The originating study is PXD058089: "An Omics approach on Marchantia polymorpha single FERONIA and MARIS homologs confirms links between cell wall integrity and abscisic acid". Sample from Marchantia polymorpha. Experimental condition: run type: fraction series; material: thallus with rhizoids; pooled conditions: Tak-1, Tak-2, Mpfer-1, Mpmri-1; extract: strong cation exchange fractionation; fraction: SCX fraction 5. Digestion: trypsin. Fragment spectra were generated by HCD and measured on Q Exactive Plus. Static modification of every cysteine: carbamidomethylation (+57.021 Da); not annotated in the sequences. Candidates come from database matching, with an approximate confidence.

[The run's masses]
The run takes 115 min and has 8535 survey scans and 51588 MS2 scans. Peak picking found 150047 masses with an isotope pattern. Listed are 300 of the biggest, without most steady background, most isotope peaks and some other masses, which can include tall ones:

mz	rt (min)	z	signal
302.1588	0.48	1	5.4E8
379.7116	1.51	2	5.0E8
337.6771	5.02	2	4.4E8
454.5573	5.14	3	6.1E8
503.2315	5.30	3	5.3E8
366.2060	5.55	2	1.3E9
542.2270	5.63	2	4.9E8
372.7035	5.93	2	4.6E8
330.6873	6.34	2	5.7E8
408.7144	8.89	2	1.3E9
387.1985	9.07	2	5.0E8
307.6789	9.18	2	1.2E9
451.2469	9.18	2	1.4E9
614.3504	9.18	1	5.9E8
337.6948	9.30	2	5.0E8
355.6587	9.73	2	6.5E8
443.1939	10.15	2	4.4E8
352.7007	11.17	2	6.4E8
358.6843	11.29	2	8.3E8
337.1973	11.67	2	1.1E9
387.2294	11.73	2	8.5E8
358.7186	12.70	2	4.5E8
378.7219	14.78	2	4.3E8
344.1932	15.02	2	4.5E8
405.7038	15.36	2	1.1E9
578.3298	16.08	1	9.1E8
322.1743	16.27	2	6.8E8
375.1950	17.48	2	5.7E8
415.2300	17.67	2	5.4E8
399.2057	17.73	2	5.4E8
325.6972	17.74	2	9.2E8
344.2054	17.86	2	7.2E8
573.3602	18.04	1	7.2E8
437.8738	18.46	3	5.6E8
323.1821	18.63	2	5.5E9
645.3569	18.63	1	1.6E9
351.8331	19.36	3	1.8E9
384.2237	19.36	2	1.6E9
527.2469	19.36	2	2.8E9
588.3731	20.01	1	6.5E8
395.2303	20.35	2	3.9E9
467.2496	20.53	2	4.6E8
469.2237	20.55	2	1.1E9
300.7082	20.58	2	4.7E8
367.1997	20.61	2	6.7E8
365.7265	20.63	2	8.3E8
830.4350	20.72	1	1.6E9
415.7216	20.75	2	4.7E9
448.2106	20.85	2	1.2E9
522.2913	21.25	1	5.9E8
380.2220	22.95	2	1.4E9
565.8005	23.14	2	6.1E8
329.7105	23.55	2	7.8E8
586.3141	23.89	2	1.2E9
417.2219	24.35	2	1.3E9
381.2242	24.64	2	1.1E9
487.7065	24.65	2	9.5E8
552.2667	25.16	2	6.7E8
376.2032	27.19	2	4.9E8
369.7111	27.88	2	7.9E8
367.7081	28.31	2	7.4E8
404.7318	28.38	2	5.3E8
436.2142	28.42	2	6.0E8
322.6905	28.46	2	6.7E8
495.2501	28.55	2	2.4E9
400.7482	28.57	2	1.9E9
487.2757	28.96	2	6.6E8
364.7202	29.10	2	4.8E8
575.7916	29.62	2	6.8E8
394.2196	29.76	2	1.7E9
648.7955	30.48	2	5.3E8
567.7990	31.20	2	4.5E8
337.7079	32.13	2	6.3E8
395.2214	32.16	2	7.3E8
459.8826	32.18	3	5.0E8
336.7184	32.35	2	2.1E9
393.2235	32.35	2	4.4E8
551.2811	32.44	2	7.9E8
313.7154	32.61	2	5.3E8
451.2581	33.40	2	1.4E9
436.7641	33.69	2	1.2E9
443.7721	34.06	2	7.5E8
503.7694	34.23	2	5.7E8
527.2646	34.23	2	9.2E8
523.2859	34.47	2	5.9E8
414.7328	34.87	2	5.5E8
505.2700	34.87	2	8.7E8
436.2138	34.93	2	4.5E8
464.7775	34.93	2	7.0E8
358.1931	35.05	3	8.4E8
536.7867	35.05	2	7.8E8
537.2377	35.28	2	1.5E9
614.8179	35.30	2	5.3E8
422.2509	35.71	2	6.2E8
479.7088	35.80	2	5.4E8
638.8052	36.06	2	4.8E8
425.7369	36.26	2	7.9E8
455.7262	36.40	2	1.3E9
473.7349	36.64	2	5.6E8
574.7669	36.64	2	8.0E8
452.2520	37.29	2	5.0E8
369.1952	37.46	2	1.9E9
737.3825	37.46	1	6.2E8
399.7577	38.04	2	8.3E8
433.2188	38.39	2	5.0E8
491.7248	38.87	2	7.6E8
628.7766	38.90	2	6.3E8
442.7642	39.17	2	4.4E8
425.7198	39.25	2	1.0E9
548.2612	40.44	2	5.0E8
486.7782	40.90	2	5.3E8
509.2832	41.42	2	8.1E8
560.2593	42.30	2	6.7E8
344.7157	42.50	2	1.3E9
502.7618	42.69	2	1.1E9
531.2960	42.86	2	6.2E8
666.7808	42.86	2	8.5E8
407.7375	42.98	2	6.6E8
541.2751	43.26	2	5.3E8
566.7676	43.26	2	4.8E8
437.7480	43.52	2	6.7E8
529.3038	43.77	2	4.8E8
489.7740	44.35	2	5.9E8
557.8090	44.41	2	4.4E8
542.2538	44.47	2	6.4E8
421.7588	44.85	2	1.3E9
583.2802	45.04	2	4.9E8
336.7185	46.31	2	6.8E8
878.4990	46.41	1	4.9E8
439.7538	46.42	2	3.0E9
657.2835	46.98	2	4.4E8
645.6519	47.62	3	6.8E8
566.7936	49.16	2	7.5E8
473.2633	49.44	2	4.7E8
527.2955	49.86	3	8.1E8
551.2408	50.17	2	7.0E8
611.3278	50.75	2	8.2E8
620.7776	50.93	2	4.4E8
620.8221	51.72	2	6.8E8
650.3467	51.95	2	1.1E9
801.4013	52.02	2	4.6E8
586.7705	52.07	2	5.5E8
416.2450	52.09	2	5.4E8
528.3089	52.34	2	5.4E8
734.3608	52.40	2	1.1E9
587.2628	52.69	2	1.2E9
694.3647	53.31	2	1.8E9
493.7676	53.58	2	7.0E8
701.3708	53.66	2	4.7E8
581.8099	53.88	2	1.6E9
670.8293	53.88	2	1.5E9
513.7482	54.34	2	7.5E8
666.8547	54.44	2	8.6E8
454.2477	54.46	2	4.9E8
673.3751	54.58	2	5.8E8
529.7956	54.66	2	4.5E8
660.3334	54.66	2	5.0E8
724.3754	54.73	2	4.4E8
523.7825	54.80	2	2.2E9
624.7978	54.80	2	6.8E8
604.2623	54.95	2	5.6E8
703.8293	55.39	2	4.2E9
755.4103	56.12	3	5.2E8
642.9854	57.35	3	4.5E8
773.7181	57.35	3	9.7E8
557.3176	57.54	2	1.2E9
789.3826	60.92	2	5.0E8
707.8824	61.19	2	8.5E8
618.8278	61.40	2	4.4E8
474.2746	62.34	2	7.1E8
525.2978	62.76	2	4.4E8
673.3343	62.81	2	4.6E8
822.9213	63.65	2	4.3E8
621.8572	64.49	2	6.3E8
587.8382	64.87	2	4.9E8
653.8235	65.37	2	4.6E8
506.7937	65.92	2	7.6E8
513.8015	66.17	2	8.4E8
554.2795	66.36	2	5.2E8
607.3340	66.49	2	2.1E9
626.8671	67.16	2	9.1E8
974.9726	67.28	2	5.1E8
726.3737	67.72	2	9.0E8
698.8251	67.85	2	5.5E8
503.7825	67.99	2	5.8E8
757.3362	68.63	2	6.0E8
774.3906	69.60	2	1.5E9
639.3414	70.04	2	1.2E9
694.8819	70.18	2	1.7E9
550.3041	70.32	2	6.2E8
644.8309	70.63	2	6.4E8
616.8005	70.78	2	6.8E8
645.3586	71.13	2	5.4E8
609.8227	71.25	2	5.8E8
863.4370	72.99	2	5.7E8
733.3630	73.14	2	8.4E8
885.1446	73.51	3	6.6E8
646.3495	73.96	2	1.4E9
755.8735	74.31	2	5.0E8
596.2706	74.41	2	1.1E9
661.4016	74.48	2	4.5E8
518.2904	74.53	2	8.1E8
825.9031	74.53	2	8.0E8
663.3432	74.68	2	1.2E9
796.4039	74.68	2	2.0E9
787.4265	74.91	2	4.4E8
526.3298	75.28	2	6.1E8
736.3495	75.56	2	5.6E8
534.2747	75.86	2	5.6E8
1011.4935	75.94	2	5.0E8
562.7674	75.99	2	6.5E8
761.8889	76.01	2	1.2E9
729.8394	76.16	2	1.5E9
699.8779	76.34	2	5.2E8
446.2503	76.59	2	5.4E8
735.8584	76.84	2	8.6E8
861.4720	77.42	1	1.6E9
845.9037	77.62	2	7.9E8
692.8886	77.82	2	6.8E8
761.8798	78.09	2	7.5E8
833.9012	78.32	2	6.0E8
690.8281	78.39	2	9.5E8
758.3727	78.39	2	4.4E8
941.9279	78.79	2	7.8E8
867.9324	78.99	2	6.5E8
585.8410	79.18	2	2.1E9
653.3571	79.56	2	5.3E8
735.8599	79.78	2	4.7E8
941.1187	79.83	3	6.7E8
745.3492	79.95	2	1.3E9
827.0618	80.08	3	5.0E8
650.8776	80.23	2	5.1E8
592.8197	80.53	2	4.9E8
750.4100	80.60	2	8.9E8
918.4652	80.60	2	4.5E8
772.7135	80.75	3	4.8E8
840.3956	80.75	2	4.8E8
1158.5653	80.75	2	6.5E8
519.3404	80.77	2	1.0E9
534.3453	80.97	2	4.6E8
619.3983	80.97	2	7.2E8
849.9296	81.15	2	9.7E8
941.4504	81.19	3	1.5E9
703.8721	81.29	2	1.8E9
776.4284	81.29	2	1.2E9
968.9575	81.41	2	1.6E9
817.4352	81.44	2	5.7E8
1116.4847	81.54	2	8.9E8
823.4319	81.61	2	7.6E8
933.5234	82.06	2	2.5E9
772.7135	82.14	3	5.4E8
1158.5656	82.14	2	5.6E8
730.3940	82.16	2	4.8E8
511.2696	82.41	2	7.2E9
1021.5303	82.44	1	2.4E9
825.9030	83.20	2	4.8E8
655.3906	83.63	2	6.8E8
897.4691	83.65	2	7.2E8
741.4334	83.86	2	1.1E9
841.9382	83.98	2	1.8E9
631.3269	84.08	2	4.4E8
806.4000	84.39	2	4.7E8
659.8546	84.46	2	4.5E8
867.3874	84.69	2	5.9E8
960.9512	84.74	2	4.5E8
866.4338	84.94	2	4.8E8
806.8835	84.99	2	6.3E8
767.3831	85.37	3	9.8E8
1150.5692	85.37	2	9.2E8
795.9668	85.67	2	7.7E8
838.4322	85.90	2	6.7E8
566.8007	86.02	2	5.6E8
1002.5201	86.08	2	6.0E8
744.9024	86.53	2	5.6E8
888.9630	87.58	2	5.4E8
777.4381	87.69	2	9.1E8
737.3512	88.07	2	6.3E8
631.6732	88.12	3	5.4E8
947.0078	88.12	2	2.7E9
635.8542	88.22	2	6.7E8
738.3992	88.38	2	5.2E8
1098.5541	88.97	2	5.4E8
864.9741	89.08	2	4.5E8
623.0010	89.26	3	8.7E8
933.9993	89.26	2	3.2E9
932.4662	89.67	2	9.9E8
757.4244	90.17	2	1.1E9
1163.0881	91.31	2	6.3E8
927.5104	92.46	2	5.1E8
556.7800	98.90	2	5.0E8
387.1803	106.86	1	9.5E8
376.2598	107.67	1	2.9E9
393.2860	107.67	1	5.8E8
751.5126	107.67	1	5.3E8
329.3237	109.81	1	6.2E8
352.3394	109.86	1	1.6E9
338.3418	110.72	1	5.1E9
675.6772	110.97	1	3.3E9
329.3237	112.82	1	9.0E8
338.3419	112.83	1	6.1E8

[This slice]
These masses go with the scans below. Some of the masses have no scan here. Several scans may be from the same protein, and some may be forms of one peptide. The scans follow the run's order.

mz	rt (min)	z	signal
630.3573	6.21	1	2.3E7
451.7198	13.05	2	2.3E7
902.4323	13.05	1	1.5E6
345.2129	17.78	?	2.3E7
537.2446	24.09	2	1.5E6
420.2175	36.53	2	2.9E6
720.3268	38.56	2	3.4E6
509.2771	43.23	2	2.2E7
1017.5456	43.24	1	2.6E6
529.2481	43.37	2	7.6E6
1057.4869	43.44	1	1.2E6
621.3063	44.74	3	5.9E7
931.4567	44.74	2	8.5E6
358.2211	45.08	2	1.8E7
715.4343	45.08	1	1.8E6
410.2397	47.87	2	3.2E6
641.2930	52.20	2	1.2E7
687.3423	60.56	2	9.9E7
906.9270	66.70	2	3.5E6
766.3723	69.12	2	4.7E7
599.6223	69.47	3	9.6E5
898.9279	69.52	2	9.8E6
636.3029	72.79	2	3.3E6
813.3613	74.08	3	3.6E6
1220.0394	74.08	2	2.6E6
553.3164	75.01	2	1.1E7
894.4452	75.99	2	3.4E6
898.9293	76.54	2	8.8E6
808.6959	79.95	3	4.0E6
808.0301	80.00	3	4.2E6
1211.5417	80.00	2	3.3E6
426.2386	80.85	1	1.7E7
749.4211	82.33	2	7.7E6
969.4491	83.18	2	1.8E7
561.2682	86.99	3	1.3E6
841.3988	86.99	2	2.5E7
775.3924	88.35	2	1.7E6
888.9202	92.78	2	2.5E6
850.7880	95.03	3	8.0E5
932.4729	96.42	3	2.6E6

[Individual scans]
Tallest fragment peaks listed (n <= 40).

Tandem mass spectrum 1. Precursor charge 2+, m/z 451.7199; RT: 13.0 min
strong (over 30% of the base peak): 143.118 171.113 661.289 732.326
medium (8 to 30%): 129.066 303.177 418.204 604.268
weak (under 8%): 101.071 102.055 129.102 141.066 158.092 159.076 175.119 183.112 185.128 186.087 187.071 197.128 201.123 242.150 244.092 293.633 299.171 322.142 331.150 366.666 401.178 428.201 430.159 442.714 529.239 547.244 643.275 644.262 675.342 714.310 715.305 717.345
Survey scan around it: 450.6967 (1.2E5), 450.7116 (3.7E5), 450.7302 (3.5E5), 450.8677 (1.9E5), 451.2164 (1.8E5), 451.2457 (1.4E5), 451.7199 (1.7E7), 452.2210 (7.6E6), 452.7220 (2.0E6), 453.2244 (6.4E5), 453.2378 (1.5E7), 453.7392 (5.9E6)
Peak identities: y1 at 175.119, y3 at 303.177, y4 at 418.204, y5 at 547.244, y6 at 604.268, y7 at 661.289, y7^2 at 331.150, y8 at 732.326, y8^2 at 366.666, b2 at 171.113, b3 at 242.150, b4 at 299.171, y1-17 at 158.092, y4-17 at 401.178, y5-18 at 529.239, y6-18^2 at 293.633, y7-18 at 643.275, y7-17 at 644.262, y7-18^2 at 322.142, y8-18 at 714.310, y8-17 at 715.305, a2 at 143.118, precursor-18^2 at 442.714, internal AG-28 at 101.071, internal AG at 129.066, internal GE-28 at 159.076, internal LA at 185.128, internal AGG at 186.087, internal GE at 187.071, internal GGE at 244.092, immonium E at 102.055
Candidates, best first:
1. GLAGGEDGAR, very strong
Source protein: 5-oxoprolinase (AXG93_4666s1210, A0A176W262)

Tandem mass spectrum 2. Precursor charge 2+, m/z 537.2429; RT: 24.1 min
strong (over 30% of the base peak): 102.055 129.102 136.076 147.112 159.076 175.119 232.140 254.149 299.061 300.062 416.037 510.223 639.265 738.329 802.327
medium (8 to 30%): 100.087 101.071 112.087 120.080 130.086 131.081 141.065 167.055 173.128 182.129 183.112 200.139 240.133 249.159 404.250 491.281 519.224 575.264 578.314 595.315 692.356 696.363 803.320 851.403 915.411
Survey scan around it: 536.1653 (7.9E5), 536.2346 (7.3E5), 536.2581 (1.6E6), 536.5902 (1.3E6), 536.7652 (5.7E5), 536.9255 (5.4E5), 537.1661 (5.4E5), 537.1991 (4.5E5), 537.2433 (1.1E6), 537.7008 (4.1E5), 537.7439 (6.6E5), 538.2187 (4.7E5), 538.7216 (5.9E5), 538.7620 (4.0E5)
Peak identities: y1 at 147.112, y4 at 510.223, y5 at 639.265, y6 at 802.327, y7 at 915.411, b2 at 159.076, y1-18 at 129.102, y1-17 at 130.086, y5-64 at 575.264, y6-64 at 738.329, b2-18 at 141.065, b3-18 at 254.149, a2 at 131.081, immonium E at 102.055, immonium Y at 136.076
Candidates, best first:
1. ASLYESM(+15.99)EK, very strong
Source protein: Uncharacterized protein (AXG93_891s1010, A0A176VLT1)

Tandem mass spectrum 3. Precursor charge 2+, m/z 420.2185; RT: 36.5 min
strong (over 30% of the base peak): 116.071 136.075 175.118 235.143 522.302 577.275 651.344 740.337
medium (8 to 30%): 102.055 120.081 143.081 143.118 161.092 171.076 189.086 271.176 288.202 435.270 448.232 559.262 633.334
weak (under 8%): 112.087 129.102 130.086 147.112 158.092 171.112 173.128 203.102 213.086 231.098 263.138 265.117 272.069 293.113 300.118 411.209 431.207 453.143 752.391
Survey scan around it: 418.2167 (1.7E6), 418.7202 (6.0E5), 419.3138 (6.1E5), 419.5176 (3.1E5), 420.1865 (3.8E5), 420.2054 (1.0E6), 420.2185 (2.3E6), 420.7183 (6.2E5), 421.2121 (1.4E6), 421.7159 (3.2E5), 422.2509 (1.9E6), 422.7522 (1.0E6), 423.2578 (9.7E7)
Peak identities: y1 at 175.118, y2 at 288.202, y3 at 435.270, y4 at 522.302, y5 at 651.344, y6 at 752.391, b2 at 189.086, y1-17 at 158.092, y2-17 at 271.176, y5-18 at 633.334, b2-18 at 171.076, b3-18 at 300.118, a2 at 161.092, precursor-18^2 at 411.209, immonium E at 102.055, immonium R-17 at 112.087, immonium F at 120.081
Candidates, best first:
1. STESFLR, very strong
Source protein: Uncharacterized protein (AXG93_891s1010, A0A176VLT1)

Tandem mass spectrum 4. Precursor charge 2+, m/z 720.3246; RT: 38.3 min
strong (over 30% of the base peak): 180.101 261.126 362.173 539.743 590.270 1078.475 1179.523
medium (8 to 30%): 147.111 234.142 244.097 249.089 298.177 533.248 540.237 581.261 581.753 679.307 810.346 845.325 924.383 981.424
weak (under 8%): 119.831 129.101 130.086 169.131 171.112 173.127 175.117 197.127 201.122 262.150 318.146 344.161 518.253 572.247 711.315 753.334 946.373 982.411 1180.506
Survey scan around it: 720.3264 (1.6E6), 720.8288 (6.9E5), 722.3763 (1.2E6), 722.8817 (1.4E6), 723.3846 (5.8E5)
Peak identities: y1 at 147.111, y2 at 234.142, y5 at 533.248, y6 at 590.270, y7 at 753.334, y11 at 981.424, y12 at 1078.475, y12^2 at 539.743, y13 at 1179.523, b2 at 261.126, b3 at 362.173, y1-18 at 129.101, y1-17 at 130.086, y13-18^2 at 581.261, y13-17^2 at 581.753, b2-64 at 197.127, b3-64 at 298.177, b3-18 at 344.161, precursor-18^2 at 711.315, internal M(+15.99)T at 249.089, internal YGP at 318.146
Candidates, best first:
1. IM(+15.99)TPGGGGYGPSDSK, very strong
Source protein: 5-oxoprolinase (AXG93_4666s1210, A0A176W262)

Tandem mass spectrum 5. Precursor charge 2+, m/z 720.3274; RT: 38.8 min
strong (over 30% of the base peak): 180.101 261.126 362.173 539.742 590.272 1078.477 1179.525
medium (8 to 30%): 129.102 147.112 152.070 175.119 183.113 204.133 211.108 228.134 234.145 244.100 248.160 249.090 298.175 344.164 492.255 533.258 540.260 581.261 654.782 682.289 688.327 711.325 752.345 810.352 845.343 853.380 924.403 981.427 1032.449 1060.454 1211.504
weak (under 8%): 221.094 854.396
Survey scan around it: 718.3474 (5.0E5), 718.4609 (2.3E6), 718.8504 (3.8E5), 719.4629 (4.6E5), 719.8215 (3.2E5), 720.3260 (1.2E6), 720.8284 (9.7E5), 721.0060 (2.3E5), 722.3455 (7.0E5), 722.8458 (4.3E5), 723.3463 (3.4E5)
The same precursor as scan 4. The peaks in common include scan 4's y1, y2, y5, y6, y11, y12, y12^2 and y13.
Peak identities: y1 at 147.112, y2 at 234.145, y5 at 533.258, y6 at 590.272, y10 at 924.403, y11 at 981.427, y12 at 1078.477, y12^2 at 539.742, y13 at 1179.525, b2 at 261.126, b3 at 362.173, y1-18 at 129.102, y13-18^2 at 581.261, y14-18^2 at 654.782, b3-64 at 298.175, b3-18 at 344.164, precursor-64^2 at 688.327, precursor-18^2 at 711.325, internal M(+15.99)T-28 at 221.094, internal M(+15.99)T at 249.090
Candidates, best first:
1. IM(+15.99)TPGGGGYGPSDSK, very strong
Source protein: 5-oxoprolinase (AXG93_4666s1210, A0A176W262)

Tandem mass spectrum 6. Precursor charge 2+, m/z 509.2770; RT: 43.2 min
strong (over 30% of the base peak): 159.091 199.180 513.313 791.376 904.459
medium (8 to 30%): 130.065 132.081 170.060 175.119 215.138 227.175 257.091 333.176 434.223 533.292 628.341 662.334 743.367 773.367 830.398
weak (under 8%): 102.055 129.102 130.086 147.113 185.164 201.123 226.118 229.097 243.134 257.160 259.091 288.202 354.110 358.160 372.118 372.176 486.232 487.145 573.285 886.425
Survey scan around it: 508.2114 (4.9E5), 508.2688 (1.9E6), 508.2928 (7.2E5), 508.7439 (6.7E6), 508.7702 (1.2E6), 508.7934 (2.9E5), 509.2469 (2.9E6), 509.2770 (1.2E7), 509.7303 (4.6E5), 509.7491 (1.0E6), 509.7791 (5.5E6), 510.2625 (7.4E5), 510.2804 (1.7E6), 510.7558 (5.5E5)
Peak identities: y1 at 147.113, y3 at 333.176, y4 at 434.223, y5 at 533.292, y6 at 662.334, y7 at 791.376, y8 at 904.459, b2 at 227.175, y1-18 at 129.102, y1-17 at 130.086, y7-18 at 773.367, a2 at 199.180, internal VT at 201.123, internal LE-28 at 215.138, internal LE at 243.134, internal EE at 259.091, internal EEV at 358.160, internal LEE at 372.176, immonium E at 102.055
Candidates, best first:
1. ILEEVTGEK, very strong
Source protein: 5-oxoprolinase (AXG93_4666s1210, A0A176W262)
Probably co-isolated: WSDDPQLR/2 at m/z 508.74, with y1 at 175.119, y2 at 288.202, y4 at 513.313, y5 at 628.341, y6 at 743.367, y7 at 830.398

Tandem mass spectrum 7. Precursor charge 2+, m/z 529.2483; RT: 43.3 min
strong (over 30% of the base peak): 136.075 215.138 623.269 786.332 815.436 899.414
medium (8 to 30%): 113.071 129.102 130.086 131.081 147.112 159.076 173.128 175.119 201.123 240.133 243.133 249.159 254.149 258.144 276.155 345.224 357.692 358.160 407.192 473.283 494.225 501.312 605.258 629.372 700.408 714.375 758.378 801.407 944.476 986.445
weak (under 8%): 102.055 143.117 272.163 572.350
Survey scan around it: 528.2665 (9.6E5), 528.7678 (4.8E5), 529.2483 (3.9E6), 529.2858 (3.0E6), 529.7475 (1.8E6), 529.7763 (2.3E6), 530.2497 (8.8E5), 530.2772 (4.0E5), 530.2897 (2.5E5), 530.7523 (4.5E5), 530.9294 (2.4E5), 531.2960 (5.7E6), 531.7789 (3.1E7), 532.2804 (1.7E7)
Against scan 2, this peptide measures about 15.99 Da lighter. Recurring here: that scan's b2 and y1. Moved by the same mass: that scan's y4 to 494.225, y5 to 623.269, y6 to 786.332, y7 to 899.414.
Peak identities: y1 at 147.112, y2 at 276.155, y3 at 407.192, y4 at 494.225, y5 at 623.269, y6 at 786.332, y7 at 899.414, y8 at 986.445, b2 at 159.076, y1-18 at 129.102, y1-17 at 130.086, y2-18 at 258.144, y5-18 at 605.258, b3-18 at 254.149, a2 at 131.081, internal SL-28 at 173.128, internal SL at 201.123, immonium E at 102.055, immonium Y at 136.075
Candidates, best first:
1. ASLYESMEK, very strong
Source protein: Uncharacterized protein (AXG93_891s1010, A0A176VLT1)

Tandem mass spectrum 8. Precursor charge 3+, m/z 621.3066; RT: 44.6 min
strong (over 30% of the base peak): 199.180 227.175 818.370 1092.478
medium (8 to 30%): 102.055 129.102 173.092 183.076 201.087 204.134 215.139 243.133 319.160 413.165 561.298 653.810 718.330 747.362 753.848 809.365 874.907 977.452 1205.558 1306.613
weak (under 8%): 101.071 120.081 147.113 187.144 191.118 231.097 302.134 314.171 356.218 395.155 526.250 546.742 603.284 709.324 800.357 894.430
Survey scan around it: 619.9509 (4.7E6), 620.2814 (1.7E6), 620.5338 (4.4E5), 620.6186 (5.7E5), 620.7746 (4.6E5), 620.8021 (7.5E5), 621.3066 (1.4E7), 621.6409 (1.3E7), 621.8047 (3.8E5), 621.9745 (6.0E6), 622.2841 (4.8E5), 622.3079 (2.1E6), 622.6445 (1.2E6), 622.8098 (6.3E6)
Peak identities: y1 at 147.113, y2 at 204.134, y3 at 319.160, y5 at 561.298, y7 at 747.362, y9 at 977.452, y10 at 1092.478, y10^2 at 546.742, y11 at 1205.558, y11^2 at 603.284, y12 at 1306.613, y12^2 at 653.810, y13^2 at 718.330, y14^2 at 753.848, y15^2 at 818.370, y16^2 at 874.907, b2 at 227.175, b3 at 356.218, y1-18 at 129.102, y3-17 at 302.134, y13-18^2 at 709.324, y15-18^2 at 809.365, a2 at 199.180, internal EA-28 at 173.092, internal EA-18 at 183.076, internal TI-28 at 187.144, internal EA at 201.087, internal TI at 215.139, internal ET at 231.097, internal LE at 243.133, internal LEA at 314.171, immonium E at 102.055
Candidates, best first:
1. ILEAETIDTEGENKDGK, very strong
Source protein: 5-oxoprolinase (AXG93_4666s1210, A0A176W262)

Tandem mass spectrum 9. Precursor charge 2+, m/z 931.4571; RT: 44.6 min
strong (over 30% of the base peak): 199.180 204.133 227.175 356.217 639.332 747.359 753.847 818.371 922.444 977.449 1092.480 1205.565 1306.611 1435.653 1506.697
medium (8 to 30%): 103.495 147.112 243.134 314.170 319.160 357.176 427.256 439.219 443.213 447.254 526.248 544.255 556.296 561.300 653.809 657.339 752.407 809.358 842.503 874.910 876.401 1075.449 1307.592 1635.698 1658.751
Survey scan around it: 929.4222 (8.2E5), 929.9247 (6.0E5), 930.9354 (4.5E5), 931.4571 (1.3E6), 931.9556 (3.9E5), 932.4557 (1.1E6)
Same neutral mass as scan 8, in a different charge state and at about the same time. The peaks in common include that scan's y9, y10, y11, y12, y12^2, y14^2, y15^2 and y16^2.
Peak identities: y1 at 147.112, y2 at 204.133, y3 at 319.160, y4 at 447.254, y5 at 561.300, y7 at 747.359, y8 at 876.401, y9 at 977.449, y10 at 1092.480, y11 at 1205.565, y12 at 1306.611, y12^2 at 653.809, y13 at 1435.653, y14 at 1506.697, y14^2 at 753.847, y15^2 at 818.371, y16^2 at 874.910, b2 at 227.175, b3 at 356.217, b4 at 427.256, b5 at 556.296, b6 at 657.339, b15 at 1658.751, y10-17 at 1075.449, y15-18^2 at 809.358, b6-18 at 639.332, b7-18 at 752.407, a2 at 199.180, precursor-18^2 at 922.444, internal LE at 243.134, internal LEA at 314.170, internal LEAE at 443.213
Candidates, best first:
1. ILEAETIDTEGENKDGK, very strong
Source protein: 5-oxoprolinase (AXG93_4666s1210, A0A176W262)

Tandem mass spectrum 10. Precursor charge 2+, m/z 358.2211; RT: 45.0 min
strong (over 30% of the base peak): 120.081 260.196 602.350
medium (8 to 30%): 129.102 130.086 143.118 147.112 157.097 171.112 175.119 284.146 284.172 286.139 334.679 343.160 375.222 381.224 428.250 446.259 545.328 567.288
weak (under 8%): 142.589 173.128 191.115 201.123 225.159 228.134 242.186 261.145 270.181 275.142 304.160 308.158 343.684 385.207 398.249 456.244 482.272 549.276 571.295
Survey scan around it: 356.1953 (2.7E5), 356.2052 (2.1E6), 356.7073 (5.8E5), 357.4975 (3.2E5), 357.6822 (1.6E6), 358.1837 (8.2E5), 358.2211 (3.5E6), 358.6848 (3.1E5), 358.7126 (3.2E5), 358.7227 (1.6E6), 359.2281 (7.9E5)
Peak identities: y1 at 147.112, y2 at 260.196, y3 at 375.222, y4 at 446.259, y5 at 545.328, y6 at 602.350, b2 at 171.112, b3 at 270.181, b5 at 456.244, y1-18 at 129.102, y1-17 at 130.086, y4-18 at 428.250, a2 at 143.118, a3 at 242.186, internal GV at 157.097, internal GVA at 228.134, internal VAD at 286.139, internal GVAD at 343.160
Candidates, best first:
1. LGVADLK, very strong
Source protein: Uncharacterized protein (AXG93_891s1010, A0A176VLT1)

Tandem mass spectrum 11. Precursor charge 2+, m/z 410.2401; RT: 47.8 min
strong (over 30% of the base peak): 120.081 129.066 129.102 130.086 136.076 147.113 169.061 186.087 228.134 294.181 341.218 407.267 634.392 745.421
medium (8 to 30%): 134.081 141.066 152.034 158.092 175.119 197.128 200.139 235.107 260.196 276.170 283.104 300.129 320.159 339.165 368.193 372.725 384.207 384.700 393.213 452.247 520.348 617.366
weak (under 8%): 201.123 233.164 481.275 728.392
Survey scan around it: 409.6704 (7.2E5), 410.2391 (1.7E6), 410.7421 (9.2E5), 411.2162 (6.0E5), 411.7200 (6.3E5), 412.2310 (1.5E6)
Peak identities: y1 at 147.113, y2 at 294.181, y3 at 407.267, y4 at 520.348, y5 at 634.392, b2 at 186.087, b3 at 300.129, y1-18 at 129.102, y1-17 at 130.086, y2-18 at 276.170, y5-17 at 617.366, y6-17 at 745.421, b2-17 at 169.061, b3-17 at 283.104, a2 at 158.092, internal NL-28 at 200.139, internal NL at 228.134, internal NLL at 341.218, immonium F at 120.081
Candidates, best first:
1. GQNLLFK, very strong
Source protein: 5-oxoprolinase (AXG93_4666s1210, A0A176W262)

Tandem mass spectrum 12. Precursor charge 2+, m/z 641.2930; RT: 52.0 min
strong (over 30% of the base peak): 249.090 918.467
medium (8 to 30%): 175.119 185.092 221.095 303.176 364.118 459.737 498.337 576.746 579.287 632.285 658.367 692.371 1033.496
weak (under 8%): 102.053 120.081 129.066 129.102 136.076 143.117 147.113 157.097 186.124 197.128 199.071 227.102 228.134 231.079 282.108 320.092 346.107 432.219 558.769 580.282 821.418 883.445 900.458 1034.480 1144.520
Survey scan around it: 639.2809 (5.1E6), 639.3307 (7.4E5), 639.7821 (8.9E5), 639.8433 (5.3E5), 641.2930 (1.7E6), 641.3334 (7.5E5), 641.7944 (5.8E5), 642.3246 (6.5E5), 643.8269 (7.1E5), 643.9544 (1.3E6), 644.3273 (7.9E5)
Peak identities: y1 at 175.119, y2 at 303.176, y3 at 432.219, y4 at 579.287, y5 at 692.371, y6 at 821.418, y7 at 918.467, y7^2 at 459.737, y8 at 1033.496, b2 at 249.090, b3 at 364.118, y7-18 at 900.458, y9-18^2 at 558.769, b2-64 at 185.092, b2-18 at 231.079, b3-18 at 346.107, a2 at 221.095, precursor-18^2 at 632.285, internal PE at 227.102, immonium F at 120.081
Candidates, best first:
1. M(+15.99)TDPEIFEQR, very strong
Source protein: 5-oxoprolinase (AXG93_4666s1210, A0A176W262)

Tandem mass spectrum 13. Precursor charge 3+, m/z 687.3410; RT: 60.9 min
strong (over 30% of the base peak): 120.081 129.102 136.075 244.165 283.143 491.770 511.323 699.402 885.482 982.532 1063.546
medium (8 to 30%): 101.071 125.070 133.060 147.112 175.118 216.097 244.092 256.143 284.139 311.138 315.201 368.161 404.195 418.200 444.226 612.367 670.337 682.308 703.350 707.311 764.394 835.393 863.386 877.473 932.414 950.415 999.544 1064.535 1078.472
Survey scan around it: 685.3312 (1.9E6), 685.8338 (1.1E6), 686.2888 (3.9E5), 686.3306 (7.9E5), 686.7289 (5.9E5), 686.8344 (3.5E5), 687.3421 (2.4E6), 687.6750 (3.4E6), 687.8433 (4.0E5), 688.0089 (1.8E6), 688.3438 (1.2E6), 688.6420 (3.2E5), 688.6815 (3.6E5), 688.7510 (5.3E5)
Peak identities: y1 at 147.112, y2 at 244.165, y3 at 315.201, y5 at 511.323, y6 at 612.367, y7 at 699.402, y8 at 885.482, y9 at 982.532, y9^2 at 491.770, b2 at 244.092, b8 at 863.386, b9 at 950.415, b10 at 1078.472, y1-18 at 129.102, b7-18 at 682.308, b9-18 at 932.414, a2 at 216.097, a8 at 835.393, internal PW-28 at 256.143, internal PW at 284.139, immonium Q at 101.071, immonium Y at 136.075
Candidates, best first:
1. DQKPSGSYSQPWSTPVAPK, very strong
Source protein: Uncharacterized protein (AXG93_891s1010, A0A176VLT1)
Probably co-isolated: FYGEITQQM(+15.99)LK/2 at m/z 687.34, with b2 at 311.138, b3 at 368.161, y6 at 764.394, y7 at 877.473, y9 at 1063.546

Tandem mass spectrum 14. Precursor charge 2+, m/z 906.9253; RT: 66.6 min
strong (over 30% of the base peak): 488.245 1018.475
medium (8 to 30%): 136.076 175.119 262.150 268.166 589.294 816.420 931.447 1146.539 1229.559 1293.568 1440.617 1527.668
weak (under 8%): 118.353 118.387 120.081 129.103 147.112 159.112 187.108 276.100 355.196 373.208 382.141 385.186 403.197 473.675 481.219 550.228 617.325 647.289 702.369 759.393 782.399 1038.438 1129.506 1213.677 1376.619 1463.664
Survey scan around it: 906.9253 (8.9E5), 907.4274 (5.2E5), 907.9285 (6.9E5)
Peak identities: y1 at 175.119, y2 at 262.150, y4 at 488.245, y5 at 589.294, y6 at 702.369, y7 at 759.393, y8 at 816.420, y9 at 931.447, y10 at 1018.475, y11 at 1146.539, y12 at 1293.568, y12^2 at 647.289, y14 at 1527.668, b2 at 187.108, b4 at 373.208, y11-17 at 1129.506, y14-64 at 1463.664, b3-18 at 268.166, b4-18 at 355.196, a2 at 159.112, internal M(+15.99)Q at 276.100, internal SFM(+15.99) at 382.141, immonium F at 120.081
Candidates, best first:
1. VSVSFM(+15.99)QSDGGLTPESR, very strong
Source protein: 5-oxoprolinase (AXG93_4666s1210, A0A176W262)

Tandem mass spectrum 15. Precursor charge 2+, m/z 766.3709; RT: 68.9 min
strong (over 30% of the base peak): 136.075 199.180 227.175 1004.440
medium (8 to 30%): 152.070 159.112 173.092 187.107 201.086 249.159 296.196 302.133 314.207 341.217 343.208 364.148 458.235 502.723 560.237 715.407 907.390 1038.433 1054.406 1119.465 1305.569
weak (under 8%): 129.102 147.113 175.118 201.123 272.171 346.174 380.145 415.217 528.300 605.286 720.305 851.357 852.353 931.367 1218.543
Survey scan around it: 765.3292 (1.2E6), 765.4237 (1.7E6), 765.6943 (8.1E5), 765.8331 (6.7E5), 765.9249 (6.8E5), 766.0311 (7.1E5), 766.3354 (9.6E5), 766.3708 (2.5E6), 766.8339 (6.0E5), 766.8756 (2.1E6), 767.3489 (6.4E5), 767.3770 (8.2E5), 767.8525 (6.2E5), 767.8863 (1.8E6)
Peak identities: y1 at 175.118, y2 at 272.171, y3 at 343.208, y4 at 458.235, y8 at 907.390, y9 at 1004.440, y9^2 at 502.723, y10 at 1119.465, y10^2 at 560.237, y11 at 1218.543, y12 at 1305.569, b2 at 227.175, b3 at 314.207, b5 at 528.300, b3-18 at 296.196, a2 at 199.180, internal SV-28 at 159.112, internal SV at 187.107, internal LS at 201.123, internal SVD at 302.133, internal LSVD at 415.217, immonium Y at 136.075
Candidates, best first:
1. LLSVDPGNYDDAPR, very strong
Source protein: 5-oxoprolinase (AXG93_4666s1210, A0A176W262)

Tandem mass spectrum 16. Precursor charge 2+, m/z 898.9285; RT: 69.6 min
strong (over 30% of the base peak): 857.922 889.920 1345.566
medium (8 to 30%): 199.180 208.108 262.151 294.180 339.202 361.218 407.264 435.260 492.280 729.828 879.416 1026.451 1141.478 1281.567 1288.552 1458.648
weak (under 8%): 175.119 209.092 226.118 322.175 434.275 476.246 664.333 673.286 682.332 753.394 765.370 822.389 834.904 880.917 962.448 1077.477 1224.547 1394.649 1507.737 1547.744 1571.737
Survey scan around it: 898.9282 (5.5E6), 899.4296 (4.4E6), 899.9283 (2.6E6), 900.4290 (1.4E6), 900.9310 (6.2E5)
Peak identities: y1 at 175.119, y2 at 262.151, y3 at 361.218, y4 at 476.246, y7 at 765.370, y8 at 822.389, y9 at 879.416, y10 at 1026.451, y11 at 1141.478, y12 at 1288.552, y13 at 1345.566, y13^2 at 673.286, y14 at 1458.648, y14^2 at 729.828, y15 at 1571.737, y16^2 at 834.904, b2 at 226.118, b3 at 339.202, y10-64 at 962.448, y11-64 at 1077.477, y12-64 at 1224.547, y13-64 at 1281.567, y14-64 at 1394.649, y15-64 at 1507.737, b2-18 at 208.108, b2-17 at 209.092, b3-17 at 322.175, b4-18 at 434.275, b4-17 at 435.260, b5-17 at 492.280, b7-18 at 753.394, precursor-18^2 at 889.920
Candidates, best first:
1. QPIIGFDM(+15.99)GGTSTDVSR, very strong
Source protein: 5-oxoprolinase (AXG93_4666s1210, A0A176W262)

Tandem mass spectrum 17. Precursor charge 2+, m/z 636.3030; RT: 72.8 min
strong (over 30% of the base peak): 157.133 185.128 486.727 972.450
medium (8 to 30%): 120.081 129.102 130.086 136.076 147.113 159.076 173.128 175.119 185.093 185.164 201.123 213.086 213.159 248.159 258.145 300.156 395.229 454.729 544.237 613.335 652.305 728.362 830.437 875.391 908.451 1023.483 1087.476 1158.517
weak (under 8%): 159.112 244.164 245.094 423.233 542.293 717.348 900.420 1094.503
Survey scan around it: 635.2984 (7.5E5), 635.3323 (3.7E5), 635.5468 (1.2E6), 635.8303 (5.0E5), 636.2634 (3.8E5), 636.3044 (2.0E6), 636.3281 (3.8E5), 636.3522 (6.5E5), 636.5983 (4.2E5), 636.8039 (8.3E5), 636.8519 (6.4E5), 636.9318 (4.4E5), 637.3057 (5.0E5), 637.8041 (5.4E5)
Peak identities: y1 at 147.113, y2 at 248.159, y3 at 395.229, y4 at 542.293, y5 at 613.335, y6 at 728.362, y7 at 875.391, y8 at 972.450, y8^2 at 486.727, y9 at 1087.476, y10 at 1158.517, b2 at 185.128, b3 at 300.156, b5 at 544.237, y1-18 at 129.102, y1-17 at 130.086, y8-64 at 908.451, y8-64^2 at 454.729, y9-64 at 1023.483, a2 at 157.133, internal DP-28 at 185.093, internal DP at 213.086, internal PM(+15.99) at 245.094, immonium F at 120.081
Candidates, best first:
1. IADPM(+15.99)DAFFTK, very strong
Source protein: Uncharacterized protein (AXG93_891s1010, A0A176VLT1)

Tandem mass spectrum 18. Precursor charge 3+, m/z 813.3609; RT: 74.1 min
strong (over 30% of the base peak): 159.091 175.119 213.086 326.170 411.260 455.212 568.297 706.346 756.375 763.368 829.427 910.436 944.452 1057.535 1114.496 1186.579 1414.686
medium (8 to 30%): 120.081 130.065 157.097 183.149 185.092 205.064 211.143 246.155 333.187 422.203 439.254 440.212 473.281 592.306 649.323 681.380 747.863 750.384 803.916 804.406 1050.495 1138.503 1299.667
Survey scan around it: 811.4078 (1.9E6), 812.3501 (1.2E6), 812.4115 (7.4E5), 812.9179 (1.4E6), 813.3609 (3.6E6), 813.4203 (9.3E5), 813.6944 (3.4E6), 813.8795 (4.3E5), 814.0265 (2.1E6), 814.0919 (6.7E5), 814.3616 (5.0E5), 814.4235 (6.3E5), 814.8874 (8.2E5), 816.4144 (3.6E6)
Peak identities: y1 at 175.119, y3 at 333.187, y6 at 592.306, y7 at 649.323, y8 at 706.346, y9 at 763.368, y10 at 910.436, y12 at 1114.496, b2 at 185.092, b5 at 440.212, b9 at 750.384, b13 at 1138.503, y12-64 at 1050.495, b5-18 at 422.203, a2 at 157.097, immonium F at 120.081, immonium W at 159.091
Candidates, best first:
1. SPPSAPAAAADDSWGM(+15.99)FGGGSTAASR, strong
Source protein: Uncharacterized protein (AXG93_891s1010, A0A176VLT1)

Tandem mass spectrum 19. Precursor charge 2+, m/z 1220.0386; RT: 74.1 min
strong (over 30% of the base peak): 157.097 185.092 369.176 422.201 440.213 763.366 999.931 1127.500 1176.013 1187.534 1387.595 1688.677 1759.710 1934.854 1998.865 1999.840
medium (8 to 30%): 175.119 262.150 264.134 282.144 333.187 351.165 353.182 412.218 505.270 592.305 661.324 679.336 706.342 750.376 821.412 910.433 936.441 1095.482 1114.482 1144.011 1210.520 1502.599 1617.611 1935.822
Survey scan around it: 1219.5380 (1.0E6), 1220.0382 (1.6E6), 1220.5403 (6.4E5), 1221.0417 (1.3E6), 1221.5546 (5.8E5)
Peak identities: y1 at 175.119, y2 at 262.150, y3 at 333.187, y5 at 505.270, y6 at 592.305, y8 at 706.342, y9 at 763.366, y10 at 910.433, y12 at 1114.482, y14 at 1387.595, y17 at 1688.677, y18 at 1759.710, y21 at 1998.865, y21^2 at 999.931, y24^2 at 1127.500, y25^2 at 1176.013, b2 at 185.092, b3 at 282.144, b4 at 369.176, b5 at 440.213, b8 at 679.336, b9 at 750.376, b10 at 821.412, b11 at 936.441, y21-64 at 1934.854, y25-64^2 at 1144.011, b3-18 at 264.134, b4-18 at 351.165, b5-18 at 422.201, b8-18 at 661.324, a2 at 157.097, a5 at 412.218, precursor-64^2 at 1187.534, precursor-18^2 at 1210.520, internal PPSA at 353.182
Candidates, best first:
1. SPPSAPAAAADDSWGM(+15.99)FGGGSTAASR via the M+1 peak, very strong
Source protein: Uncharacterized protein (AXG93_891s1010, A0A176VLT1)

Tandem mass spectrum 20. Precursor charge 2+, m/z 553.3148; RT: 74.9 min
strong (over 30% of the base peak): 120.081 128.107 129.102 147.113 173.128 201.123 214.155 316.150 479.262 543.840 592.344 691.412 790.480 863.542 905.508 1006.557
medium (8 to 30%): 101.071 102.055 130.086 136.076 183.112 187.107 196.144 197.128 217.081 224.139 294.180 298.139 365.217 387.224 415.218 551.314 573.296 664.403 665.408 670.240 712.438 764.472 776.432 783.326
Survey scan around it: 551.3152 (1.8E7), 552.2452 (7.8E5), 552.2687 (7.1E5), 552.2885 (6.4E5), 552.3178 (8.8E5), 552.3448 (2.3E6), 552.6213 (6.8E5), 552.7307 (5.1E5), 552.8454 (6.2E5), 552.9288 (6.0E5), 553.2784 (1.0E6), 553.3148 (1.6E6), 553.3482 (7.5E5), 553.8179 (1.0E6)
Peak identities: y1 at 147.113, y2 at 294.180, y3 at 365.217, y4 at 479.262, y5 at 592.344, y6 at 691.412, y7 at 790.480, y8 at 905.508, y9 at 1006.557, b2 at 201.123, b3 at 316.150, b4 at 415.218, y1-18 at 129.102, y1-17 at 130.086, b2-18 at 183.112, b3-18 at 298.139, a2 at 173.128, a4 at 387.224, internal TD at 217.081, immonium F at 120.081
Candidates, best first:
1. VTDVVLNAFK, very strong
Source protein: 5-oxoprolinase (AXG93_4666s1210, A0A176W262)

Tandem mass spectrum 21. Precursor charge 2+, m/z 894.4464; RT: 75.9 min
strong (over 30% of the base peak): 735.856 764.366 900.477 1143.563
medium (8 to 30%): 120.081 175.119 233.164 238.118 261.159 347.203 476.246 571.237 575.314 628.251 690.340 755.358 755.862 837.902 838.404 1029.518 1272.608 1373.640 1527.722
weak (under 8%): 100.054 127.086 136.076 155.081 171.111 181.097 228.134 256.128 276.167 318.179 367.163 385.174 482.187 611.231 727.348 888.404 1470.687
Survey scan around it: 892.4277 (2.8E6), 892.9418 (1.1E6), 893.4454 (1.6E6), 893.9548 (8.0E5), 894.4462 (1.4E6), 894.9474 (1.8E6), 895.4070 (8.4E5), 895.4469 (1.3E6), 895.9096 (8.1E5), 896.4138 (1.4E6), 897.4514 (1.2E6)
Peak identities: y1 at 175.119, y2 at 276.167, y3 at 347.203, y4 at 476.246, y5 at 575.314, y6 at 690.340, y8 at 900.477, y9 at 1029.518, y10 at 1143.563, y11 at 1272.608, y12 at 1373.640, y13^2 at 735.856, y14 at 1527.722, y14^2 at 764.366, y15^2 at 837.902, b2 at 261.159, b3 at 318.179, b8 at 888.404, y13-17^2 at 727.348, y14-18^2 at 755.358, a2 at 233.164, internal GP-28 at 127.086, internal GP at 155.081, internal GPT-18 at 238.118, internal GPT at 256.128, internal GPTE at 385.174, internal PTENE at 571.237, immonium F at 120.081, y14-18^2 13C at 755.862, y15^2 13C at 838.404
Candidates, best first:
1. IFGPTENEPLDVEATR, very strong
Source protein: 5-oxoprolinase (AXG93_4666s1210, A0A176W262)

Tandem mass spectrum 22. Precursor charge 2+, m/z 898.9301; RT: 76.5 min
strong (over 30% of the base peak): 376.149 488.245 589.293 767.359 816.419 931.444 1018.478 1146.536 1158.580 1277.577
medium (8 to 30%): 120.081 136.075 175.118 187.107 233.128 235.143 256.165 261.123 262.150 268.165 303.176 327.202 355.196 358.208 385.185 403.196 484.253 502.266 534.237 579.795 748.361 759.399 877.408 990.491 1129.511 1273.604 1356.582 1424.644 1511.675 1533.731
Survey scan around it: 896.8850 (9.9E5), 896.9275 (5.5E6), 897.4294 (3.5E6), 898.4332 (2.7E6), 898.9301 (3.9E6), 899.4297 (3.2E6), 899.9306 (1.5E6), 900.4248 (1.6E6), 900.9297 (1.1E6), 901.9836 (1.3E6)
Compared with scan 14, the neutral mass is about 15.99 Da lighter. The peaks in common include scan 14's y2, y4, y5, y7, y8, y9, y10 and y11. Moved by the same mass: scan 14's y12 to 1277.577, y14 to 1511.675.
Peak identities: y1 at 175.118, y2 at 262.150, y4 at 488.245, y5 at 589.293, y7 at 759.399, y8 at 816.419, y9 at 931.444, y10 at 1018.478, y11 at 1146.536, y12 at 1277.577, y13 at 1424.644, y14 at 1511.675, b2 at 187.107, y11-17 at 1129.511, b3-18 at 268.165, b4-18 at 355.196, b5-18 at 502.266, immonium F at 120.081
Candidates, best first:
1. VSVSFMQSDGGLTPESR, very strong
Source protein: 5-oxoprolinase (AXG93_4666s1210, A0A176W262)
Probably co-isolated: LAAAIGDTVQSMYGNGAR/2 at m/z 897.95, with b3 at 256.165, y3 at 303.176, b4 at 327.202, b12 at 1158.580

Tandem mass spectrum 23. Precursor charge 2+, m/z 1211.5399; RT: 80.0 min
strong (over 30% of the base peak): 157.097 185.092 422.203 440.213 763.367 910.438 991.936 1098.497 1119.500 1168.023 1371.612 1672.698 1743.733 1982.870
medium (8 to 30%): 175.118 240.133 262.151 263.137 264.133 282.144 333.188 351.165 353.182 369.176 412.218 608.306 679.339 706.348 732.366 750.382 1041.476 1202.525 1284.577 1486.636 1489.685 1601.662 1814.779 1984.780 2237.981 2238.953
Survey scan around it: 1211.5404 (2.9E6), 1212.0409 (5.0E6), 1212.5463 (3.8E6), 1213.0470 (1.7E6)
Against scan 18, this peptide measures about 16.00 Da lighter. Recurring here: that scan's b2, b5, b9, y1, y3, y8, y9 and y10. Shifted by that mass: that scan's y12 to 1098.497.
Peak identities: y1 at 175.118, y2 at 262.151, y3 at 333.188, y8 at 706.348, y9 at 763.367, y10 at 910.438, y11 at 1041.476, y12 at 1098.497, y13 at 1284.577, y14 at 1371.612, y15 at 1486.636, y16 at 1601.662, y17 at 1672.698, y18 at 1743.733, y19 at 1814.779, y21 at 1982.870, y21^2 at 991.936, y24 at 2237.981, y24^2 at 1119.500, y25^2 at 1168.023, b2 at 185.092, b3 at 282.144, b4 at 369.176, b5 at 440.213, b7 at 608.306, b8 at 679.339, b9 at 750.382, b3-18 at 264.133, b4-18 at 351.165, b5-18 at 422.203, b9-18 at 732.366, a2 at 157.097, a5 at 412.218, precursor-18^2 at 1202.525, internal APA at 240.133, internal PPSA at 353.182
Candidates, best first:
1. SPPSAPAAAADDSWGMFGGGSTAASR, very strong
Source protein: Uncharacterized protein (AXG93_891s1010, A0A176VLT1)

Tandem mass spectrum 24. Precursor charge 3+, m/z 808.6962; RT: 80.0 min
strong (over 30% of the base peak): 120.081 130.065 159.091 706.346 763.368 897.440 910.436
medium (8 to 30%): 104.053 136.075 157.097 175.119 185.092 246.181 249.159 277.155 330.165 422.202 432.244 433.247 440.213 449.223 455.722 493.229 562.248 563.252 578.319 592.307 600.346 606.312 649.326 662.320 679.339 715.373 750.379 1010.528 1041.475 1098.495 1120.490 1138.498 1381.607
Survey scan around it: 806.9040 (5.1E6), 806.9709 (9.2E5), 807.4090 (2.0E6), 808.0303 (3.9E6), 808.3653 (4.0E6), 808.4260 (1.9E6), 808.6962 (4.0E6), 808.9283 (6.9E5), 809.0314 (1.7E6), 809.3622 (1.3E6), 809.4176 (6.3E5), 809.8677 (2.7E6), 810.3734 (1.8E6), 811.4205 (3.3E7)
Peak identities: y1 at 175.119, y6 at 592.307, y7 at 649.326, y8 at 706.346, y9 at 763.368, y10 at 910.436, y10^2 at 455.722, y11 at 1041.475, y12 at 1098.495, b2 at 185.092, b5 at 440.213, b8 at 679.339, b9 at 750.379, b13 at 1138.498, b15 at 1381.607, b5-18 at 422.202, b13-18 at 1120.490, a2 at 157.097, immonium M at 104.053, immonium F at 120.081, immonium W at 159.091
Candidates, best first:
1. SPPSAPAAAADDSWGMFGGGSTAASR via the M+2 peak, very strong
Source protein: Uncharacterized protein (AXG93_891s1010, A0A176VLT1)

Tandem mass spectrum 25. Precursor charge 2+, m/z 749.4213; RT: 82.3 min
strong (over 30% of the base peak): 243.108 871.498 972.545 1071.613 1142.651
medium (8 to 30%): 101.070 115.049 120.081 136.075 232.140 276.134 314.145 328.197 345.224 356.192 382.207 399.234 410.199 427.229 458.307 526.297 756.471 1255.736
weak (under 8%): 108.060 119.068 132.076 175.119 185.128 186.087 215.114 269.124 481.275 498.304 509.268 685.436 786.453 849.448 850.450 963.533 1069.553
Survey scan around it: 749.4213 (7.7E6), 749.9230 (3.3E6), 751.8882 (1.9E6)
Peak identities: y1 at 175.119, y2 at 232.140, y3 at 345.224, y4 at 458.307, y6 at 685.436, y7 at 756.471, y8 at 871.498, y9 at 972.545, y10 at 1071.613, y11 at 1142.651, y12 at 1255.736, b2 at 115.049, b3 at 243.108, b4 at 356.192, b5 at 427.229, b6 at 526.297, y3-17 at 328.197, b5-17 at 410.199, b6-17 at 509.268, a3 at 215.114, a5 at 399.234, a6 at 498.304, internal LA at 185.128, internal GQ at 186.087, immonium Q at 101.070
Candidates, best first:
1. GGQLAVTDANLLLGR, very strong
Source protein: 5-oxoprolinase (AXG93_4666s1210, A0A176W262)

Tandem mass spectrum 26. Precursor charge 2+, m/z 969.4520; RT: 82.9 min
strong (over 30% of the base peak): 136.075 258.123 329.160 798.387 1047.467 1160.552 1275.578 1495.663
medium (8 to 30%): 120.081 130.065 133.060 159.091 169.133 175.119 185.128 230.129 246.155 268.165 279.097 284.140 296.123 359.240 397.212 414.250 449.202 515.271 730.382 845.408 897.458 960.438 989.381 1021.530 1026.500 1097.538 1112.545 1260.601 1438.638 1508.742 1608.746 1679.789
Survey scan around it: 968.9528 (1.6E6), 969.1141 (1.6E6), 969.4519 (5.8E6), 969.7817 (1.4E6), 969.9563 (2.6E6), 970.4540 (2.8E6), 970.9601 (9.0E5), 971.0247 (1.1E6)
Peak identities: y1 at 175.119, y4 at 515.271, y7 at 798.387, y8 at 897.458, y9 at 1026.500, y10 at 1097.538, y11 at 1260.601, internal DVYA at 449.202, immonium F at 120.081, immonium Y at 136.075, immonium W at 159.091
Candidates, best first:
1. GGTFTDVYAEVPGEPGWR, strong
Source protein: 5-oxoprolinase (AXG93_4666s1210, A0A176W262)
Probably co-isolated: WAALGYDISDDQQDIAR/2 at m/z 968.95, with y2 at 246.155, b2 at 258.123, b3 at 329.160, y3 at 359.240, y6 at 730.382, y7 at 845.408, y8 at 960.438, y9 at 1047.467, y10 at 1160.552, y11 at 1275.578, y12 at 1438.638, y13 at 1495.663, y14 at 1608.746, y15 at 1679.789

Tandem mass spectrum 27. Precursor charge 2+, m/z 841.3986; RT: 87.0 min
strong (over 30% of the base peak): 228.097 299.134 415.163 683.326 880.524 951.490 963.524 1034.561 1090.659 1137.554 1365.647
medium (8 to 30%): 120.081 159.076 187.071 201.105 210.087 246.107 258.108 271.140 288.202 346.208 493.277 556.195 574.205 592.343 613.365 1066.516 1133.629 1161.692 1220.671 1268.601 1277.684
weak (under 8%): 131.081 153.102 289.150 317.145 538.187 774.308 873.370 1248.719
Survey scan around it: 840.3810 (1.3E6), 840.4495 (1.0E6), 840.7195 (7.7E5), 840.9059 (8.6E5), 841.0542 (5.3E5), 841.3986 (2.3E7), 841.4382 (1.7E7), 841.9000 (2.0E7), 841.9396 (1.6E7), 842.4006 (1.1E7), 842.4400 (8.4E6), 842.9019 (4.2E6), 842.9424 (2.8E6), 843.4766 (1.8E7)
Peak identities: y3 at 346.208, y4 at 493.277, y5 at 592.343, y8 at 951.490, y9 at 1066.516, y10 at 1137.554, y11 at 1268.601, y12 at 1365.647, y12^2 at 683.326, b2 at 159.076, b3 at 246.107, b4 at 317.145, b3-18 at 228.097, b4-18 at 299.134, a2 at 131.081, a4 at 289.150, internal PMAD at 415.163, immonium F at 120.081
Candidates, best first:
1. ASSAPMADPFDVFAQK, very strong
Source protein: Uncharacterized protein (AXG93_891s1010, A0A176VLT1)
Probably co-isolated: DAAFGSVAPVVATFSSR/2 at m/z 841.44, with b2 at 187.071, b3 at 258.108, y9 at 963.524, y10 at 1034.561, y11 at 1133.629, y13 at 1277.684

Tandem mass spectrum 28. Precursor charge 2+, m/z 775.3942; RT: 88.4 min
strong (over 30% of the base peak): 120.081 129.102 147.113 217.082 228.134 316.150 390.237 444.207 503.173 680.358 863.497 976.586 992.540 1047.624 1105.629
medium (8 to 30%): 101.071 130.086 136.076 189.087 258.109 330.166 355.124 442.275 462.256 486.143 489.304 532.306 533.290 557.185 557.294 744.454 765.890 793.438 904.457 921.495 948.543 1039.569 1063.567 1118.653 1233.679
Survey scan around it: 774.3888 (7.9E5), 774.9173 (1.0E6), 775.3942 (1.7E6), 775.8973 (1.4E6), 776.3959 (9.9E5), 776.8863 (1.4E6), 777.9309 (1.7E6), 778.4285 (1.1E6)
Peak identities: y1 at 147.113, y4 at 390.237, y5 at 489.304, y8 at 863.497, y9 at 976.586, y10 at 1047.624, y11 at 1118.653, b5 at 503.173, y1-18 at 129.102, y1-17 at 130.086, b5-17 at 486.143, b6-17 at 557.185, immonium F at 120.081
Candidates, best first:
1. DSDNAAINFIVGSVK, very strong
Source protein: BEACH domain-containing protein (Mp_1g22060, A0AAF6ASZ3)

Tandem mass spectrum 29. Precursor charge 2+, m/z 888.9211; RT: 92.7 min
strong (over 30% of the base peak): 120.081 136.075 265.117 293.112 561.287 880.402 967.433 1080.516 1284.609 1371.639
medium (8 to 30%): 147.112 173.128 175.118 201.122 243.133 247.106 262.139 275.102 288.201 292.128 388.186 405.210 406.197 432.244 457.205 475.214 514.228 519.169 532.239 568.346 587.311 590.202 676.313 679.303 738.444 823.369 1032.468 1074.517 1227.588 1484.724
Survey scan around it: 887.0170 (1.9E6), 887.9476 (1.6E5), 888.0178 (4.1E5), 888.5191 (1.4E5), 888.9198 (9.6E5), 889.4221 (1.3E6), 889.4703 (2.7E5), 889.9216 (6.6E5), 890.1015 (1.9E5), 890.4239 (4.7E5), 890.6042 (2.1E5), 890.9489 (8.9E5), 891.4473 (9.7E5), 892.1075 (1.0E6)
Peak identities: y1 at 147.112, y2 at 262.139, y4 at 432.244, y5 at 561.287, y6 at 676.313, y8 at 880.402, y9 at 967.433, y10 at 1080.516, y11 at 1227.588, y12 at 1284.609, y13 at 1371.639, y14 at 1484.724, b2 at 293.112, b3 at 406.197, b2-18 at 275.102, b3-18 at 388.186, b4-18 at 475.214, b5-18 at 532.239, b6-18 at 679.303, a2 at 265.117, internal LS-28 at 173.128, internal LS at 201.122, internal SGF at 292.128, internal LSGF at 405.210, immonium F at 120.081, immonium Y at 136.075
Candidates, best first:
1. EYLSGFLSGFDEGLDK, very strong
Source protein: 5-oxoprolinase (AXG93_4666s1210, A0A176W262)

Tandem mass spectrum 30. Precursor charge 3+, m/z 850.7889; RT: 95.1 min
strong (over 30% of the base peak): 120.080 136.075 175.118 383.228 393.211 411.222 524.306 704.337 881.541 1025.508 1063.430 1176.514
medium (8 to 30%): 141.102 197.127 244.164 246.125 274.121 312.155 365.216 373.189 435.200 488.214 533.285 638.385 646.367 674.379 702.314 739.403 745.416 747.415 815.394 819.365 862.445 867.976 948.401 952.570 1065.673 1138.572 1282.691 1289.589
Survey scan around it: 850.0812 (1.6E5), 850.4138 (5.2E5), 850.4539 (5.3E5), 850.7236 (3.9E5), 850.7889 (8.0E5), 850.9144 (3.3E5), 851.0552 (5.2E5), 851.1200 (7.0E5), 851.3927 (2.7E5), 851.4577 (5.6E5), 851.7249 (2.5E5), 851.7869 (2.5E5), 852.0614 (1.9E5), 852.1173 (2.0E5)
Peak identities: y2 at 244.164, y8 at 881.541, y9 at 952.570, y10 at 1065.673, y16^2 at 867.976, b2 at 274.121, b3 at 373.189, b4 at 488.214, b6 at 702.314, b7 at 815.394, a2 at 246.125
Candidates, best first:
1. CLVDVDIPLNQGCLAPVTINIPK via the M+1 peak, strong
Source protein: 5-oxoprolinase (AXG93_4666s1210, A0A176W262)

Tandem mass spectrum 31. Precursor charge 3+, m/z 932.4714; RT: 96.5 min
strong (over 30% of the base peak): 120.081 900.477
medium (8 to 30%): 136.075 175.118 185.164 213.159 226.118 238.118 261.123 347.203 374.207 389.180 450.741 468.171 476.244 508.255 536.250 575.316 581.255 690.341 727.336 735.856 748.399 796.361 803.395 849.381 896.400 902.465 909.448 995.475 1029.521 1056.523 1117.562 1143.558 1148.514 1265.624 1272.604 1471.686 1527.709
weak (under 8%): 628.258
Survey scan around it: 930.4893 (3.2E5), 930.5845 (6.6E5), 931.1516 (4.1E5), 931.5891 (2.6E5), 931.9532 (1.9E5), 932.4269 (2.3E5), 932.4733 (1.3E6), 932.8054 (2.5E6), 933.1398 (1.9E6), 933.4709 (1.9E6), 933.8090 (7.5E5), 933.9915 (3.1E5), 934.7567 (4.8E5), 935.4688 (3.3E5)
Relative to scan 21, this peptide measures about 1007.51 Da heavier. The peaks in common include scan 21's y5, y6, y8, y9, y10, y11, y13^2 and y14.
Peak identities: y1 at 175.118, y3 at 347.203, y4 at 476.244, y5 at 575.316, y6 at 690.341, y8 at 900.477, y8^2 at 450.741, y9 at 1029.521, y10 at 1143.558, y11 at 1272.604, y13^2 at 735.856, y14 at 1527.709, b2 at 213.159, b6 at 748.399, y13-17^2 at 727.336, a2 at 185.164, internal PQ at 226.118, internal PY at 261.123, internal PYI at 374.207, internal PQY at 389.180, internal PQYF at 536.250, internal PQYFPY at 796.361, immonium F at 120.081, immonium Y at 136.075
Candidates, best first:
1. VIPQYFPYIFGPTENEPLDVEATR, very strong
Source protein: 5-oxoprolinase (AXG93_4666s1210, A0A176W262)

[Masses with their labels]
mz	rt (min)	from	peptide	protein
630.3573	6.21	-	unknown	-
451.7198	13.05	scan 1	GLAGGEDGAR	5-oxoprolinase (A0A176W262)
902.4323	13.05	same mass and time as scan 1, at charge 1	GLAGGEDGAR	5-oxoprolinase (A0A176W262)
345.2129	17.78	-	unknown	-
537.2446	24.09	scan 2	ASLYESM(+15.99)EK	Uncharacterized protein (A0A176VLT1)
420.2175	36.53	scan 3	STESFLR	Uncharacterized protein (A0A176VLT1)
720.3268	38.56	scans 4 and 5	IM(+15.99)TPGGGGYGPSDSK	5-oxoprolinase (A0A176W262)
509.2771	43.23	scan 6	ILEEVTGEK	5-oxoprolinase (A0A176W262)
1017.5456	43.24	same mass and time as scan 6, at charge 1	ILEEVTGEK	5-oxoprolinase (A0A176W262)
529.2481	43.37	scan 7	ASLYESMEK	Uncharacterized protein (A0A176VLT1)
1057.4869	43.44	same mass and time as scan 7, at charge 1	ASLYESMEK	Uncharacterized protein (A0A176VLT1)
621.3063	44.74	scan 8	ILEAETIDTEGENKDGK	5-oxoprolinase (A0A176W262)
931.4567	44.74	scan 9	ILEAETIDTEGENKDGK	5-oxoprolinase (A0A176W262)
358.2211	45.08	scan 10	LGVADLK	Uncharacterized protein (A0A176VLT1)
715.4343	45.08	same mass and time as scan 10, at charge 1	LGVADLK	Uncharacterized protein (A0A176VLT1)
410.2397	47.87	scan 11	GQNLLFK	5-oxoprolinase (A0A176W262)
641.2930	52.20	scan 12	M(+15.99)TDPEIFEQR	5-oxoprolinase (A0A176W262)
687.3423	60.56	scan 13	DQKPSGSYSQPWSTPVAPK	Uncharacterized protein (A0A176VLT1)
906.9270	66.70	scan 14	VSVSFM(+15.99)QSDGGLTPESR	5-oxoprolinase (A0A176W262)
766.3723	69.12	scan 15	LLSVDPGNYDDAPR	5-oxoprolinase (A0A176W262)
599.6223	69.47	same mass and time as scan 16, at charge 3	QPIIGFDM(+15.99)GGTSTDVSR	5-oxoprolinase (A0A176W262)
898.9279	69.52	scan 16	QPIIGFDM(+15.99)GGTSTDVSR	5-oxoprolinase (A0A176W262)
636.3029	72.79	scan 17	IADPM(+15.99)DAFFTK	Uncharacterized protein (A0A176VLT1)
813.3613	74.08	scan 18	SPPSAPAAAADDSWGM(+15.99)FGGGSTAASR	Uncharacterized protein (A0A176VLT1)
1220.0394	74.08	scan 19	SPPSAPAAAADDSWGM(+15.99)FGGGSTAASR via the M+1 peak	Uncharacterized protein (A0A176VLT1)
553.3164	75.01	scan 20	VTDVVLNAFK	5-oxoprolinase (A0A176W262)
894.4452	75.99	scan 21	IFGPTENEPLDVEATR	5-oxoprolinase (A0A176W262)
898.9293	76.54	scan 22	VSVSFMQSDGGLTPESR	5-oxoprolinase (A0A176W262)
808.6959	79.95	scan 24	SPPSAPAAAADDSWGMFGGGSTAASR via the M+2 peak	Uncharacterized protein (A0A176VLT1)
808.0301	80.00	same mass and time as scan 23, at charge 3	SPPSAPAAAADDSWGMFGGGSTAASR	Uncharacterized protein (A0A176VLT1)
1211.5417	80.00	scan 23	SPPSAPAAAADDSWGMFGGGSTAASR	Uncharacterized protein (A0A176VLT1)
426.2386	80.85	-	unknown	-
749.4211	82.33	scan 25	GGQLAVTDANLLLGR	5-oxoprolinase (A0A176W262)
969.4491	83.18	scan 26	GGTFTDVYAEVPGEPGWR	5-oxoprolinase (A0A176W262)
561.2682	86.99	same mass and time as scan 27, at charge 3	ASSAPMADPFDVFAQK	Uncharacterized protein (A0A176VLT1)
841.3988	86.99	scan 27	ASSAPMADPFDVFAQK	Uncharacterized protein (A0A176VLT1)
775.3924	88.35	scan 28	DSDNAAINFIVGSVK	BEACH domain-containing protein (A0AAF6ASZ3)
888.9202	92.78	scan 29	EYLSGFLSGFDEGLDK	5-oxoprolinase (A0A176W262)
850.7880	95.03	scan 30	CLVDVDIPLNQGCLAPVTINIPK via the M+1 peak	5-oxoprolinase (A0A176W262)
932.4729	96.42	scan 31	VIPQYFPYIFGPTENEPLDVEATR	5-oxoprolinase (A0A176W262)

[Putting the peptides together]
- Scans 1, 4, 5, 6, 8, 9, 11, 12, 14, 15, 16, 20, 21, 22, 25, 26, 29, 30 and 31: 16 peptides of 5-oxoprolinase (AXG93_4666s1210, A0A176W262). These scans cover residues 20-37, 41-54, 60-68, 258-290, 319-335, 397-435, 903-919, 1060-1082, 1105-1114, 1164-1173, 1224-1240 and 1264-1278 of its 1278 residues.
- Scans 2, 3, 7, 10, 13, 17, 18, 19, 23, 24 and 27: 7 peptides of Uncharacterized protein (AXG93_891s1010, A0A176VLT1). These scans cover residues 37-55, 221-227, 311-326, 335-345, 353-378, 481-489 and 492-498 of its 587 residues.